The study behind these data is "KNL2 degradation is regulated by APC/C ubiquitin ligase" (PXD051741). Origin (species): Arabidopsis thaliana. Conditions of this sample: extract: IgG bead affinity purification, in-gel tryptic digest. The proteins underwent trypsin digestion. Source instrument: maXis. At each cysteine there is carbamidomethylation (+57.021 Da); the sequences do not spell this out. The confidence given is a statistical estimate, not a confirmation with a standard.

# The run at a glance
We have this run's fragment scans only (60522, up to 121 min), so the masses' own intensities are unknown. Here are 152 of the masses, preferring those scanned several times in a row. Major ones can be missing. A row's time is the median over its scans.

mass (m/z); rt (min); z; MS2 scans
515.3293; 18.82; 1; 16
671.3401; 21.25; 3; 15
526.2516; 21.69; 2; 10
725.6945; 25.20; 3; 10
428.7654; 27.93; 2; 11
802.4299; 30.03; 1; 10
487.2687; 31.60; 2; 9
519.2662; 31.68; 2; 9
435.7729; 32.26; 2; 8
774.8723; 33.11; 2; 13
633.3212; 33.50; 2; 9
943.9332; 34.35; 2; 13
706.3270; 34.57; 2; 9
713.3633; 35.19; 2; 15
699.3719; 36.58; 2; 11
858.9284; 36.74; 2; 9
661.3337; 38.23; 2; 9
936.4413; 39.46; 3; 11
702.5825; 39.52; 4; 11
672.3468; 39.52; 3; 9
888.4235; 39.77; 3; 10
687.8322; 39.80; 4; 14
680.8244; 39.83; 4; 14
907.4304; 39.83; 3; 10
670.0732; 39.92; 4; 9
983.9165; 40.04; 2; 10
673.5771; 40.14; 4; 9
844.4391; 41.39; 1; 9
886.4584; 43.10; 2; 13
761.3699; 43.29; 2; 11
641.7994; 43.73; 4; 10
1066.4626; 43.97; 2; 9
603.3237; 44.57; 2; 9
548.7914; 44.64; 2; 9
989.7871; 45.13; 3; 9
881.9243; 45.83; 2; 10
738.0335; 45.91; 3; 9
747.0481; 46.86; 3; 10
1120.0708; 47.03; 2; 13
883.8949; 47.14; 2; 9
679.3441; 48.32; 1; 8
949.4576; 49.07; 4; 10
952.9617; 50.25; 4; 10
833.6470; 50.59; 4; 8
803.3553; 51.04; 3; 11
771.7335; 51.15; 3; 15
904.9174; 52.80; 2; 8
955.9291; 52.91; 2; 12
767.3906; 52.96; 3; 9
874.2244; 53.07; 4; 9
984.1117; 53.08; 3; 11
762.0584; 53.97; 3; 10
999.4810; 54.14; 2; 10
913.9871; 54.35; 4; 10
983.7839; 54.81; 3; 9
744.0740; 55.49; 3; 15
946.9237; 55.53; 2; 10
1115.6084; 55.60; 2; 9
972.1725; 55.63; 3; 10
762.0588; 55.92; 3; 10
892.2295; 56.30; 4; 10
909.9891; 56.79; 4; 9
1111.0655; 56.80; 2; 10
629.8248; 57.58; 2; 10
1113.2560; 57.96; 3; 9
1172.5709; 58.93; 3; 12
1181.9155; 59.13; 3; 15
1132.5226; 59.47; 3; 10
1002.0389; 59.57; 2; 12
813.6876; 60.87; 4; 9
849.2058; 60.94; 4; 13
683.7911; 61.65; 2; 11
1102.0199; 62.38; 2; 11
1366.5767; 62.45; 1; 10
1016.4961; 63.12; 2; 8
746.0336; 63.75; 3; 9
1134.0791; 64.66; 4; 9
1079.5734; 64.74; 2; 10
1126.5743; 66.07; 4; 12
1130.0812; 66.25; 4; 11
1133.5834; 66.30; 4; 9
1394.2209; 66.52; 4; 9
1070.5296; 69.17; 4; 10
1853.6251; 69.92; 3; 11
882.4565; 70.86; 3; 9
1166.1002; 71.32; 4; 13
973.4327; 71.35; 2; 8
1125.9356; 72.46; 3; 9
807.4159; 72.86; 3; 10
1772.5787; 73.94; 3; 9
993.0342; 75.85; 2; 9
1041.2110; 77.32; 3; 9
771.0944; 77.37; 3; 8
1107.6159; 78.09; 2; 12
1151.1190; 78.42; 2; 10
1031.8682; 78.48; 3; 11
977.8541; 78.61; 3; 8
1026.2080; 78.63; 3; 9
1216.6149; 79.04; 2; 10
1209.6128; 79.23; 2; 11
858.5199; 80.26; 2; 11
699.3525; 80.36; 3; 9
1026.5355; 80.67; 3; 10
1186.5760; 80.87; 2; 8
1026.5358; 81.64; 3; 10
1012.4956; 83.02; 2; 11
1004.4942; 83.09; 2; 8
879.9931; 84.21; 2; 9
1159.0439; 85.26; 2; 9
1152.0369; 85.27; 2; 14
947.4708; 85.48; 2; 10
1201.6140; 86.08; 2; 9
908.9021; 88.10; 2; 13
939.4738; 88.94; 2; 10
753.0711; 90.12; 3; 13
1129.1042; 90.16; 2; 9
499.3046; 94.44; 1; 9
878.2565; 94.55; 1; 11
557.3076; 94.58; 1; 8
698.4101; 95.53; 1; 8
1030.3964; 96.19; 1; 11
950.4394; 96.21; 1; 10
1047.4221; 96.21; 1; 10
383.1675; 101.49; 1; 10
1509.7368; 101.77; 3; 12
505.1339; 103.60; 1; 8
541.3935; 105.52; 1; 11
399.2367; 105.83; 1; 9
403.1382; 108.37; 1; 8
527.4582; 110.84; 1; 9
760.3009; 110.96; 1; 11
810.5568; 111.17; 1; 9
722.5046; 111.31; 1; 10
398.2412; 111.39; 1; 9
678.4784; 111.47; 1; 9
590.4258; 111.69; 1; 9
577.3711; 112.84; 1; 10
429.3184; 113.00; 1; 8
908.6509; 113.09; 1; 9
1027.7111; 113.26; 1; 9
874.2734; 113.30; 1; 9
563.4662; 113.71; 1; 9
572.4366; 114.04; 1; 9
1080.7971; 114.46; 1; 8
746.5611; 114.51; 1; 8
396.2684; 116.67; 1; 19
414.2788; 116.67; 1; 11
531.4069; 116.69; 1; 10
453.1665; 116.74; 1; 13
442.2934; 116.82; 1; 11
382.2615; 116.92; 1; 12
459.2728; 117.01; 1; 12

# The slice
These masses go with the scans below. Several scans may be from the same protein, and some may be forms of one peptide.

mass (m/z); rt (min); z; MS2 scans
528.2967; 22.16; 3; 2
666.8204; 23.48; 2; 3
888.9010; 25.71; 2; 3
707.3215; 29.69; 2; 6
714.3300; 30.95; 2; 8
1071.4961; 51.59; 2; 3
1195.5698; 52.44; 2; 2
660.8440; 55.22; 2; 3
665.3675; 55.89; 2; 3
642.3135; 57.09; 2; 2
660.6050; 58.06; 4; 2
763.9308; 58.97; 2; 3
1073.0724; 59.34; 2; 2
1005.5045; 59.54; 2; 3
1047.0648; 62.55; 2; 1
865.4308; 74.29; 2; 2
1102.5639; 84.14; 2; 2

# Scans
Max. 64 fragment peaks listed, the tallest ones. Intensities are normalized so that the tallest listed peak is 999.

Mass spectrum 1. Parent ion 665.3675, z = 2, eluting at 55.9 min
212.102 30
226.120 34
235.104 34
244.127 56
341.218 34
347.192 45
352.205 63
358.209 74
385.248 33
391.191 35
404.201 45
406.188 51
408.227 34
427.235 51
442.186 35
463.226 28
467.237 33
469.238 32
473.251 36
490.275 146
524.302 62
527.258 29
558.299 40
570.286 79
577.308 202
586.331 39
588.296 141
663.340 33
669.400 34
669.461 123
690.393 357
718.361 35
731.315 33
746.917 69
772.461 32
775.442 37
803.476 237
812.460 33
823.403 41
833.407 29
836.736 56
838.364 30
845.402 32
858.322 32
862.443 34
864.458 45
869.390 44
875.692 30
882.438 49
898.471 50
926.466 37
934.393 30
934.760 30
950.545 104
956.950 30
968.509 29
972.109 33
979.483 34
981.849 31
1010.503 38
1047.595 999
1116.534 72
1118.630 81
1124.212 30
Suggested sequence: GGPAPFLLSPAFR, secure
From: Serrate RNA effector molecule (SE, Q9ZVD0)
Marked peaks:
212.102,b3
226.120,int(GPA)
358.209,int(PFL)
473.251,y4-NH3
490.275,y4
524.302,y9++
527.258,b6
577.308,y5
690.393,y6
803.476,y7
950.545,y8
1047.595,y9
1118.630,y10

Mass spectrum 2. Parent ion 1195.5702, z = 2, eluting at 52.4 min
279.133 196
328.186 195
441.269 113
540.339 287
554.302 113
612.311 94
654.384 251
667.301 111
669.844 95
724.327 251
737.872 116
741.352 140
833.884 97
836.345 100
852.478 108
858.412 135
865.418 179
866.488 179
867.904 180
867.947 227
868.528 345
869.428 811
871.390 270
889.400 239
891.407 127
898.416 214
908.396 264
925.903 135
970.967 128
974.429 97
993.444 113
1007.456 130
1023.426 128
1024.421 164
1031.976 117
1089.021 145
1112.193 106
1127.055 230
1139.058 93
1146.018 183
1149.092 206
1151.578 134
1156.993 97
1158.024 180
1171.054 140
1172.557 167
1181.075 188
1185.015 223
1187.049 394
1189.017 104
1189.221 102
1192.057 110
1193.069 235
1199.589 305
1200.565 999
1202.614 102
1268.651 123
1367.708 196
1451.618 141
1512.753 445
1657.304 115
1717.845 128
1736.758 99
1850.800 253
Suggested sequence: DVLIVNPTSSNQVDPDFGESEK, probable
From: Bifunctional aspartokinase/homoserine dehydrogenase 2, chloroplastic (AKHSDH2, O81852)
Marked peaks:
328.186,b3
441.269,b4
540.339,b5
654.384,b6
852.478,b8
908.396,y8
925.903,y17++
1023.426,y9
1024.421,y9 isotope
1031.976,y19++
1187.049,prec-NH3++
1268.651,b12
1367.708,b13
1451.618,y13
1736.758,y16
1850.800,y17

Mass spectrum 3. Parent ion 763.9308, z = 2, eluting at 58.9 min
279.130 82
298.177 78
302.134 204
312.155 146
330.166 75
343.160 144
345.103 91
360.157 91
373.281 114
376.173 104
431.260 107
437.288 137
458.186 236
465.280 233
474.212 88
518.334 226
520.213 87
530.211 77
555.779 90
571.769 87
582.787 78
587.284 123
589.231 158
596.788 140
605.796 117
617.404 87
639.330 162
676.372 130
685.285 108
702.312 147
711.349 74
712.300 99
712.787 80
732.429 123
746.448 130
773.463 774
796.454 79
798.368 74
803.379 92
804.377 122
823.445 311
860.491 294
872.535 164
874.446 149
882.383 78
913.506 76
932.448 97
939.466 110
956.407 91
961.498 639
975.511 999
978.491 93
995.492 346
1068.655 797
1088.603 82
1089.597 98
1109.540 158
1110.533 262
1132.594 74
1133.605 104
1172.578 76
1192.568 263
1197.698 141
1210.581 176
Suggested sequence: ETVEPVVPLIFQR, probable
From: Kinesin-like protein KIN-13B (KIN13B, Q940Y8)
Marked peaks:
312.155,b3-H2O
330.166,b3
773.463,y6
872.535,y7
1068.655,y9
1197.698,y10

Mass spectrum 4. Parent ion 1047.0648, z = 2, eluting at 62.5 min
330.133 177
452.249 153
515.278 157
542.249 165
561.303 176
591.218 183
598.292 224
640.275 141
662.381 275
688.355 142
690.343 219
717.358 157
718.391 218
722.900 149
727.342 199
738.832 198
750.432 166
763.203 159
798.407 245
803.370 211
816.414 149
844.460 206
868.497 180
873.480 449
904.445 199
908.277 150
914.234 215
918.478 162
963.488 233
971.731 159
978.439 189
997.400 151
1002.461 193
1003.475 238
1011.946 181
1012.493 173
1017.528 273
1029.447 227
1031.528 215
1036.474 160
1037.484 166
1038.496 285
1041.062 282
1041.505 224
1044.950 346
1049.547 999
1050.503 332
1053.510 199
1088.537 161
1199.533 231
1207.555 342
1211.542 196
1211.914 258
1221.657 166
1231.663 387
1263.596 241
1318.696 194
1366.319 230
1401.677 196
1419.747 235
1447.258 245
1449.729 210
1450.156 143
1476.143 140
Suggested sequence: FQSVVITSGTLSPIDLYPR, probable
From: General transcription and DNA repair factor IIH helicase subunit XPD (XPD, Q8W4M7)
Marked peaks:
561.303,b5
844.460,b8-H2O
873.480,y7
1231.663,y11
1318.696,y12
1419.747,y13

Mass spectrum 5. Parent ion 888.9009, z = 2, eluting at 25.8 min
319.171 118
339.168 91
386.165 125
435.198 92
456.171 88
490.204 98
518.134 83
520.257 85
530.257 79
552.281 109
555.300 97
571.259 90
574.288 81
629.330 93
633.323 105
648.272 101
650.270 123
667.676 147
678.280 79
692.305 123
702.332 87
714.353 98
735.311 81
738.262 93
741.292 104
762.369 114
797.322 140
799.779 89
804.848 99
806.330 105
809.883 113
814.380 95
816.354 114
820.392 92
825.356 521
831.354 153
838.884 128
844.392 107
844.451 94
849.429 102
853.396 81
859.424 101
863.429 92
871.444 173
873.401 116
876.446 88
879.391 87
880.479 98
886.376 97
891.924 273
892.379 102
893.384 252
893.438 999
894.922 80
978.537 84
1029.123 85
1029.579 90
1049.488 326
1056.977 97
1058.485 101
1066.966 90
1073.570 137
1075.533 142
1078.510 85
Suggested sequence: EGDALQNGETGEASVSGR, uncertain
From: Ubiquitin carboxyl-terminal hydrolase 8 (UBP8, Q9C585), if the peptide is right
Marked peaks:
319.171,y3
762.369,y8
863.429,y9
1049.488,y11

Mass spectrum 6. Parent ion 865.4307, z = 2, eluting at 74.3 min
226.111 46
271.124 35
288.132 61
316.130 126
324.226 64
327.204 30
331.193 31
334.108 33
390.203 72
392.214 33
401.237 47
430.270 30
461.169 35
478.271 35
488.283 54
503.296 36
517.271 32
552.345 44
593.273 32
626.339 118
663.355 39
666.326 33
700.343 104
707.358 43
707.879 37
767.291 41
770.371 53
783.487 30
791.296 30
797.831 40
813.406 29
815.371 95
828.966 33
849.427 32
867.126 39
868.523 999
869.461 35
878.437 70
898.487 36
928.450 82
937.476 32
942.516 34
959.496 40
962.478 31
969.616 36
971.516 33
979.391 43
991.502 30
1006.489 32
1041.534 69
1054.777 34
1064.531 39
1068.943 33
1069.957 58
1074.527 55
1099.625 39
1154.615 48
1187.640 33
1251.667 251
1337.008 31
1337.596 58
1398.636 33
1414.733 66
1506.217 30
Suggested sequence: EWYPLLLDYFQSR, secure
From: Protein FAR1-RELATED SEQUENCE 12 (FRS12, Q3E7I5)
Marked peaks:
288.132,a2
316.130,b2
324.226,int(PLL)
390.203,y3
626.339,y10++
700.343,y5
707.879,y11++
815.371,y6
928.450,y7
1041.534,y8
1154.615,y9
1251.667,y10
1414.733,y11

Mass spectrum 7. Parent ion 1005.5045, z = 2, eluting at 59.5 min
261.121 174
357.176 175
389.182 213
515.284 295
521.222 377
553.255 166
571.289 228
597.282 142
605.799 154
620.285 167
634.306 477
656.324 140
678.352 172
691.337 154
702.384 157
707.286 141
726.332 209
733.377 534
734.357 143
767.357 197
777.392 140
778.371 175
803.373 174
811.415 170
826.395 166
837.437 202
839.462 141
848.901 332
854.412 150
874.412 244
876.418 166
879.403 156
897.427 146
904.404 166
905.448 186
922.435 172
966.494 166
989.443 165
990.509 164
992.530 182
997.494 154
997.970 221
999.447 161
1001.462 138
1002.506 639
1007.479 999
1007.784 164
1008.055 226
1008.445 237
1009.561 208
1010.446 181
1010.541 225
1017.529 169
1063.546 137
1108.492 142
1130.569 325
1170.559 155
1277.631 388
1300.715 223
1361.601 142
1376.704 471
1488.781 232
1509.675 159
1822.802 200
Suggested sequence: IDEYIVFQPLDSNEISK, probable
From: Chaperone protein ClpB4, mitochondrial (CLPB4, Q8VYJ7)
Marked peaks:
357.176,int(NEI)
521.222,b4
634.306,b5
733.377,b6
905.448,y8
1002.506,y9
1130.569,y10
1277.631,y11
1376.704,y12

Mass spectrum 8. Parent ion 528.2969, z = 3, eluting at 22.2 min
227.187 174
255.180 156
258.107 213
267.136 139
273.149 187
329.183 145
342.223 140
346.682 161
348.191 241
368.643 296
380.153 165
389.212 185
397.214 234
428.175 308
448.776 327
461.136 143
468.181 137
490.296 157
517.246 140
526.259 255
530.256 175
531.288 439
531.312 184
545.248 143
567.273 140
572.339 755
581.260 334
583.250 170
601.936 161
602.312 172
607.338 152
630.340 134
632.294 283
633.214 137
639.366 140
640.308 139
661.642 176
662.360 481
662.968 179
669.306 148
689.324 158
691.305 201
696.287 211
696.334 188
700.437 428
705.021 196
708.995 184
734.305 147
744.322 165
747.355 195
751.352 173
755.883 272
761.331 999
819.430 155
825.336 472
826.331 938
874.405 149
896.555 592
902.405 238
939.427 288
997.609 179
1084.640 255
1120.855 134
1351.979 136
Suggested sequence: LQQESTPVKPSAGLK, secure
From: hypothetical protein (AT9943_LOCUS16530, A0A7G2F229)
Marked peaks:
329.183,int(SAGL)
448.776,y9++
490.296,y10-H2O++
572.339,y6
607.338,y12++
662.360,b13++
700.437,y7
896.555,y9
997.609,y10
1084.640,y11

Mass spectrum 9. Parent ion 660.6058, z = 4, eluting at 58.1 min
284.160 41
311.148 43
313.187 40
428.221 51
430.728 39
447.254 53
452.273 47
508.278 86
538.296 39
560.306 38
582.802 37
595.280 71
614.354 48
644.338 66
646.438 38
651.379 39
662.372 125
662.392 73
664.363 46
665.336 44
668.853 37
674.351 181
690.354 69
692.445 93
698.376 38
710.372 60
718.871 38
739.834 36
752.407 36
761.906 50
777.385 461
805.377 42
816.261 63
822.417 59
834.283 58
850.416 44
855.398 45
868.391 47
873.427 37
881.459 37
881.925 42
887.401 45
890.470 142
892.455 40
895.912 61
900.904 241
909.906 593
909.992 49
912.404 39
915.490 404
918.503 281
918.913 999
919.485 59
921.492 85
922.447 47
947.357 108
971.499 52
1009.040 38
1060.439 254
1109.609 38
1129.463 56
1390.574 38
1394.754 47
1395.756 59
Suggested sequence: SIVADQDLPIQQALVQVFPGAHHR, uncertain
From: Protein FAR1-RELATED SEQUENCE 12 (FRS12, Q3E7I5), if the peptide is right
Marked peaks:
674.351,y6
922.447,b9-NH3

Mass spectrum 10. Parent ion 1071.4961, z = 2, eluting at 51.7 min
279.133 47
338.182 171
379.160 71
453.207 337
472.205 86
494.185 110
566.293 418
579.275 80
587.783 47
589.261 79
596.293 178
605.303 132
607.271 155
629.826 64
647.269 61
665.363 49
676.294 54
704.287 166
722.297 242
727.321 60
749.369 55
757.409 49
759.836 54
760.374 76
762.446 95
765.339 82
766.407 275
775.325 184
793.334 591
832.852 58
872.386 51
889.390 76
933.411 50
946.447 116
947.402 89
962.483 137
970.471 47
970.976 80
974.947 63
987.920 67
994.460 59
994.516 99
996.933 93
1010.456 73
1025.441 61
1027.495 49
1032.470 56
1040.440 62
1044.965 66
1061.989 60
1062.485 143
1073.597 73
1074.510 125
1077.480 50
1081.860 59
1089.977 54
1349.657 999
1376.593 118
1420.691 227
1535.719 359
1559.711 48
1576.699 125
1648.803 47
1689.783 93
Suggested sequence: SYQDLDAPEEEVTVIDYR, secure
From: Serrate RNA effector molecule (SE, Q9ZVD0)
Marked peaks:
338.182,y2
379.160,b3
453.207,y3
472.205,int(QDLD)
494.185,b4
566.293,y4
579.275,a5
589.261,b5-H2O
607.271,b5
665.363,y5
704.287,b6-H2O
722.297,b6
765.339,a7
766.407,y6
775.325,b7-H2O
793.334,b7
946.447,y16++
994.516,y8
1062.485,prec-H2O++
1349.657,y11
1376.593,b12
1420.691,y12
1535.719,y13
1576.699,b14
1648.803,y14
1689.783,b15

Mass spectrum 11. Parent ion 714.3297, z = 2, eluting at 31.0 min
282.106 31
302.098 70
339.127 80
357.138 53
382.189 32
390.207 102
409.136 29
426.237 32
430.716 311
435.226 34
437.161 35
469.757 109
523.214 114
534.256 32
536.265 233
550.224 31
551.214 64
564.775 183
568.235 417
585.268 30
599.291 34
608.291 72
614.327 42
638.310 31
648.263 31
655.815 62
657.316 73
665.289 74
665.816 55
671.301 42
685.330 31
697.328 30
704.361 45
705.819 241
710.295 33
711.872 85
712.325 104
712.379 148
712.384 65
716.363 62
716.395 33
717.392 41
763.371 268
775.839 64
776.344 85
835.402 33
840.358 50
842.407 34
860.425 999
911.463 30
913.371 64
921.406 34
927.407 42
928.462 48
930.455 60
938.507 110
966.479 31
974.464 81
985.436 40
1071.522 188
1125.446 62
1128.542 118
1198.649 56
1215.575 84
Suggested sequence: DPSGPNPPFEGSGR[Methyl], favoured; or DPSGPNPPFE[Methyl]GSGR, outside chance
From: Serrate RNA effector molecule (SE, Q9ZVD0)
Marked peaks for the leading candidate:
282.106,b3-H2O
339.127,b4-H2O
357.138,b4
382.189,y7++
390.207,y4
430.716,y8++
536.265,y10++
550.224,b6-H2O
551.214,b6-NH3
564.775,y11++
568.235,b6
608.291,y12++
648.263,b7-NH3
665.289,b7
705.819,prec-NH3++
763.371,y7
842.407,y8-H2O
860.425,y8
974.464,y9
1071.522,y10
1128.542,y11
1215.575,y12

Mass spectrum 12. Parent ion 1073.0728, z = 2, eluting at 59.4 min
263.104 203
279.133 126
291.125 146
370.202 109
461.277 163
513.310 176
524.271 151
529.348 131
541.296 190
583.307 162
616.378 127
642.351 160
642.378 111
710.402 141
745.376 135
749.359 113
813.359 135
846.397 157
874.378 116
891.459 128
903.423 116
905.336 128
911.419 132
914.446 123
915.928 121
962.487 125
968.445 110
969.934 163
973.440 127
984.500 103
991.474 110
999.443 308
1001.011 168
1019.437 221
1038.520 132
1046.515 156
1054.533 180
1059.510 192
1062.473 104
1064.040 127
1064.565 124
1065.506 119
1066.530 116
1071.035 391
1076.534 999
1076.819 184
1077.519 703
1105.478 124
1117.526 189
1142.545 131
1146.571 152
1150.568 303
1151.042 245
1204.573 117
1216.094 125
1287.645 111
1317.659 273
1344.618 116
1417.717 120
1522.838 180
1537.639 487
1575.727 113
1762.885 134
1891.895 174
Suggested sequence: AVLVGTTSVEQSDELSQLLR, probable
From: Protein translocase subunit SECA1, chloroplastic (SECA1, Q9SYI0)
Marked peaks:
529.348,y4
616.378,y5
642.378,b7
1064.565,prec-NH3++
1287.645,b13
1317.659,y11
1762.885,y16

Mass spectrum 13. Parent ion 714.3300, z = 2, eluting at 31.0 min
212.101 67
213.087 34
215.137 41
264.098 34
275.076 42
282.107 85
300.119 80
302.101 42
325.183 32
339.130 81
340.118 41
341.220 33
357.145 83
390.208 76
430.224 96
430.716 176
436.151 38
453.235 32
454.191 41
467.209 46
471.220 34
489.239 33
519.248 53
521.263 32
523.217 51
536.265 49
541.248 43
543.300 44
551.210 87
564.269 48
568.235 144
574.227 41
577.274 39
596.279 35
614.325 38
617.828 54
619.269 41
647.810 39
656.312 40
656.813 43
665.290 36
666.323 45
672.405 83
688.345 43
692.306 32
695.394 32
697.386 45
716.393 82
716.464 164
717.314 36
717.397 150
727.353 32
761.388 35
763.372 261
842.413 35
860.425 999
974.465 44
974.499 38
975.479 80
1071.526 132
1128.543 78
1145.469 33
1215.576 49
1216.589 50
Suggested sequence: DPSGPNPPFEGSGR[Methyl], favoured; or DPSGPNPPFE[Methyl]GSGR, outside chance
From: Serrate RNA effector molecule (SE, Q9ZVD0)
Marked peaks for the leading candidate:
212.101,int(PN)
213.087,b2
282.107,b3-H2O
300.119,b3
339.130,b4-H2O
357.145,b4
390.208,y4
430.716,y8++
454.191,b5
471.220,int(PPFE)
519.248,y5
536.265,y10++
551.210,b6-NH3
568.235,b6
647.810,y13-H2O++
656.813,y13++
665.290,b7
666.323,y6
763.372,y7
842.413,y8-H2O
860.425,y8
974.465,y9
1071.526,y10
1128.543,y11
1215.576,y12
1216.589,y12 isotope

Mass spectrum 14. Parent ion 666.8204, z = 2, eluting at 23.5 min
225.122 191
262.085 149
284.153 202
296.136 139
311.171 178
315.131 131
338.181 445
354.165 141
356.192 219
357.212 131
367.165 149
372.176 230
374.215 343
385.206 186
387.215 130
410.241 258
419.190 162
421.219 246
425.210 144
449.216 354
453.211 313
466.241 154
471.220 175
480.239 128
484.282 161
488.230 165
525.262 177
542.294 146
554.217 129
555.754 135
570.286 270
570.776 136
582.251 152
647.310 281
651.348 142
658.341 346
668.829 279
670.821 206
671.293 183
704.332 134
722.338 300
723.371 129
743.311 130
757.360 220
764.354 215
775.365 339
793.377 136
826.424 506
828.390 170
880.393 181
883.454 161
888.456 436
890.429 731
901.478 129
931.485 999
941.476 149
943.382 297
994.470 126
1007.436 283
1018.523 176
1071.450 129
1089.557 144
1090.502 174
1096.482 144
Suggested sequence: ENASPSETASALR, probable
From: Exocyst complex component EXO84C (EXO84C, Q9SY60)
Marked peaks:
315.131,b3
466.241,y9++
931.485,y9
1018.523,y10
1089.557,y11

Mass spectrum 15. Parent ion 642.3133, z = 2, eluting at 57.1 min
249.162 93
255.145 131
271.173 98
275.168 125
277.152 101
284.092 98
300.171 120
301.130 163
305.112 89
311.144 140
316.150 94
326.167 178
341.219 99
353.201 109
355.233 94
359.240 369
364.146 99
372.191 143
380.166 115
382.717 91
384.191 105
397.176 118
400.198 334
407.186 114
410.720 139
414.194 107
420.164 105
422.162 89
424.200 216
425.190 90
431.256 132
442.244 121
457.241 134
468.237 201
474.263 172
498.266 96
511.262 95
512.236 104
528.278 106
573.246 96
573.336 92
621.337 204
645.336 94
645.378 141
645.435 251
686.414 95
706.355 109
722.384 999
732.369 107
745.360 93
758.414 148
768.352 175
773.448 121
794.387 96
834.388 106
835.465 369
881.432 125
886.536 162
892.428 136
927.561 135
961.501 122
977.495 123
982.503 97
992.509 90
Suggested sequence: EGDFLTFDALR, secure
From: General transcription and DNA repair factor IIH helicase subunit XPD (XPD, Q8W4M7)
Marked peaks:
271.173,y2-NH3
284.092,b3-H2O
359.240,y3
457.241,y4-NH3
474.263,y4
621.337,y5
722.384,y6
835.465,y7

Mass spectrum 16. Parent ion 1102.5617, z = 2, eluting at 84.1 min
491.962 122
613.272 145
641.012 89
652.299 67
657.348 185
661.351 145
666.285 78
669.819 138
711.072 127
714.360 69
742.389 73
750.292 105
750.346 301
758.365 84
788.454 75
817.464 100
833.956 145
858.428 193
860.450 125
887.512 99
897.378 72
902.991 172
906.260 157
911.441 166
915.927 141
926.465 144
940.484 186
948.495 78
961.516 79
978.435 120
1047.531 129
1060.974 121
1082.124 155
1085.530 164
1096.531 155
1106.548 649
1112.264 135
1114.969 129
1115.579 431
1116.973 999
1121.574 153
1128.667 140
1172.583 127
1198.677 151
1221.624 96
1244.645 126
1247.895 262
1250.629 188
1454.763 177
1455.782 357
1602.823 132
Suggested sequence: EAMSAIFPLSPSLWLEWAR, uncertain
From: hypothetical protein (AT9943_LOCUS16530, A0A7G2F229), if the peptide is right
Marked peaks:
657.348,y5-NH3
750.346,b7
860.450,y6
1047.531,b10
1244.645,y10
1454.763,y12

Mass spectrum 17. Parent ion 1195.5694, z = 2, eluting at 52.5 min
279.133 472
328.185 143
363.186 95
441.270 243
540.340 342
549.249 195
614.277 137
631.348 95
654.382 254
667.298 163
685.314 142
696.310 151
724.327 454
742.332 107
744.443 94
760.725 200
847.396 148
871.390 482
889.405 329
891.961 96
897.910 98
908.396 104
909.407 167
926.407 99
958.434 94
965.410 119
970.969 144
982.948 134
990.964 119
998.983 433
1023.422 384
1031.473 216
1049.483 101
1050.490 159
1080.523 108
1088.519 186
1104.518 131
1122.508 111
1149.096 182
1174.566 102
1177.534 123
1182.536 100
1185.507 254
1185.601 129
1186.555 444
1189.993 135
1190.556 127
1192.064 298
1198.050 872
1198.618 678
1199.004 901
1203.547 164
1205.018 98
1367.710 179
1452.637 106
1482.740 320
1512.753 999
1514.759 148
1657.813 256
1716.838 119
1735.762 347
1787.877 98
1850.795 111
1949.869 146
The same precursor as scan 2 and at about the same time. Recurring here: scan 2's b3, b4, b5, b6, b13, y8, y9 and y17.
Suggested sequence: DVLIVNPTSSNQVDPDFGESEK, secure
From: Bifunctional aspartokinase/homoserine dehydrogenase 2, chloroplastic (AKHSDH2, O81852)
Marked peaks:
328.185,b3
363.186,y3
441.270,b4
540.340,b5
549.249,y5
654.382,b6
696.310,y6
908.396,y8
1023.422,y9
1088.519,y20++
1186.555,prec-H2O++
1367.710,b13
1482.740,b14
1850.795,y17
1949.869,y18

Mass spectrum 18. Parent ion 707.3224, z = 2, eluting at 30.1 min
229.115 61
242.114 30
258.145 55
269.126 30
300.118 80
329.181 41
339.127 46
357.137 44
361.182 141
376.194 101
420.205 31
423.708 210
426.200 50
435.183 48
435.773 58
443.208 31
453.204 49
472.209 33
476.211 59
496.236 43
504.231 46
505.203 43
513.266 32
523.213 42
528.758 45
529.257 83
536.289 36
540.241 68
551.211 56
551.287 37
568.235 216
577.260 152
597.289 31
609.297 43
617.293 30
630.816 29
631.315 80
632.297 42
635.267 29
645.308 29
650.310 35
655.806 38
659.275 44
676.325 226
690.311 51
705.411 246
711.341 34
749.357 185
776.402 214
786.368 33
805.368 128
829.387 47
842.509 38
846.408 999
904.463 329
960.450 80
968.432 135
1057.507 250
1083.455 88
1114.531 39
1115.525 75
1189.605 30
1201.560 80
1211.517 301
Suggested sequence: DPSGPNPPFEGSGR, secure
From: Serrate RNA effector molecule (SE, Q9ZVD0)
Marked peaks:
242.114,int(PSG)
269.126,int(GPN)
300.118,b3
339.127,b4-H2O
357.137,b4
376.194,y4
423.708,y8++
529.257,y10++
540.241,a6
551.211,b6-NH3
568.235,b6
749.357,y7
829.387,y8-NH3
846.408,y8
960.450,y9
1057.507,y10
1114.531,y11
1201.560,y12
Looks chimeric with: SIGADYEVTDGER/2 at m/z 706.32, with b3 258.145, b4 329.181, y3 361.182, y4 476.211, y5 577.260, y6 676.325, y7 805.368, y8 968.432, y9 1083.455, y11 1211.517

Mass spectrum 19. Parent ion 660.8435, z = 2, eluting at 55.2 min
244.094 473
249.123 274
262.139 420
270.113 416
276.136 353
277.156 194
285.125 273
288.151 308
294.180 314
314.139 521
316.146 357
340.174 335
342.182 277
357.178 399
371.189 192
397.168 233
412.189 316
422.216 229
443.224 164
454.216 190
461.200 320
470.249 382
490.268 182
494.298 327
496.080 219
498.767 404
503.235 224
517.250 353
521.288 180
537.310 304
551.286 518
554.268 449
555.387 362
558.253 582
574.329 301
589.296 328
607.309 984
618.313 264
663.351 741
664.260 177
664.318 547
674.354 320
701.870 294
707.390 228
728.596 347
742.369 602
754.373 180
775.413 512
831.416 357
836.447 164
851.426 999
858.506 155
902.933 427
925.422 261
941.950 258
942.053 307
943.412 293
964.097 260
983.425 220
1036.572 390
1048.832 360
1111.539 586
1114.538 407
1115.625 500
Suggested sequence: ENLIPFPSEFK, secure
From: Protein FAR1-RELATED SEQUENCE 12 (FRS12, Q3E7I5)
Marked peaks:
244.094,b2
277.156,y2-NH3
294.180,y2
357.178,b3
589.296,y5-H2O
607.309,y5
754.373,y6
851.426,y7

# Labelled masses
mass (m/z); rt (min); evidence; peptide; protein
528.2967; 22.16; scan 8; LQQESTPVKPSAGLK; hypothetical protein (A0A7G2F229)
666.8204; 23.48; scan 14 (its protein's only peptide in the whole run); ENASPSETASALR; EXO84C (rests on one peptide)
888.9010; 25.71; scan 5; EGDALQNGETGEASVSGR (uncertain); UBP8, if the peptide is right
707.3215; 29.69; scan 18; DPSGPNPPFEGSGR; SE
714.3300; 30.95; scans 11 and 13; DPSGPNPPFEGSGR[Methyl] (site uncertain); SE
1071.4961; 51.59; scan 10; SYQDLDAPEEEVTVIDYR; SE
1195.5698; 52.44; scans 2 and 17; DVLIVNPTSSNQVDPDFGESEK; AKHSDH2
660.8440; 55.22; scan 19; ENLIPFPSEFK; FRS12
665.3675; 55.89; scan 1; GGPAPFLLSPAFR; SE
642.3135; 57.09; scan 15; EGDFLTFDALR; XPD
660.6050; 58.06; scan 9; SIVADQDLPIQQALVQVFPGAHHR (uncertain); FRS12, if the peptide is right
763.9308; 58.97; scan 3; ETVEPVVPLIFQR; KIN13B
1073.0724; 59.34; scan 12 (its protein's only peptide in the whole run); AVLVGTTSVEQSDELSQLLR; SECA1 (rests on one peptide)
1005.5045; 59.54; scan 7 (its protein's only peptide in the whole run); IDEYIVFQPLDSNEISK; CLPB4 (rests on one peptide)
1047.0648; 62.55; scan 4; FQSVVITSGTLSPIDLYPR; XPD
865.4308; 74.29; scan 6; EWYPLLLDYFQSR; FRS12
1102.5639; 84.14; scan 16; EAMSAIFPLSPSLWLEWAR (uncertain); hypothetical protein (A0A7G2F229), if the peptide is right

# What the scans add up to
- Scans 1, 10, 11, 13 and 18: 3 peptides of Serrate RNA effector molecule (SE, Q9ZVD0). These scans cover residues 667-693 and 701-718 of its 720 residues.
- Scans 4 and 15: 2 peptides of General transcription and DNA repair factor IIH helicase subunit XPD (XPD, Q8W4M7). These scans cover residues 451-469 and 648-658 of its 758 residues.
- Scans 6 and 19: 2 peptides of Protein FAR1-RELATED SEQUENCE 12 (FRS12, Q3E7I5). These scans cover residues 347-359 and 496-506 of its 788 residues. Scan 9 may belong here too.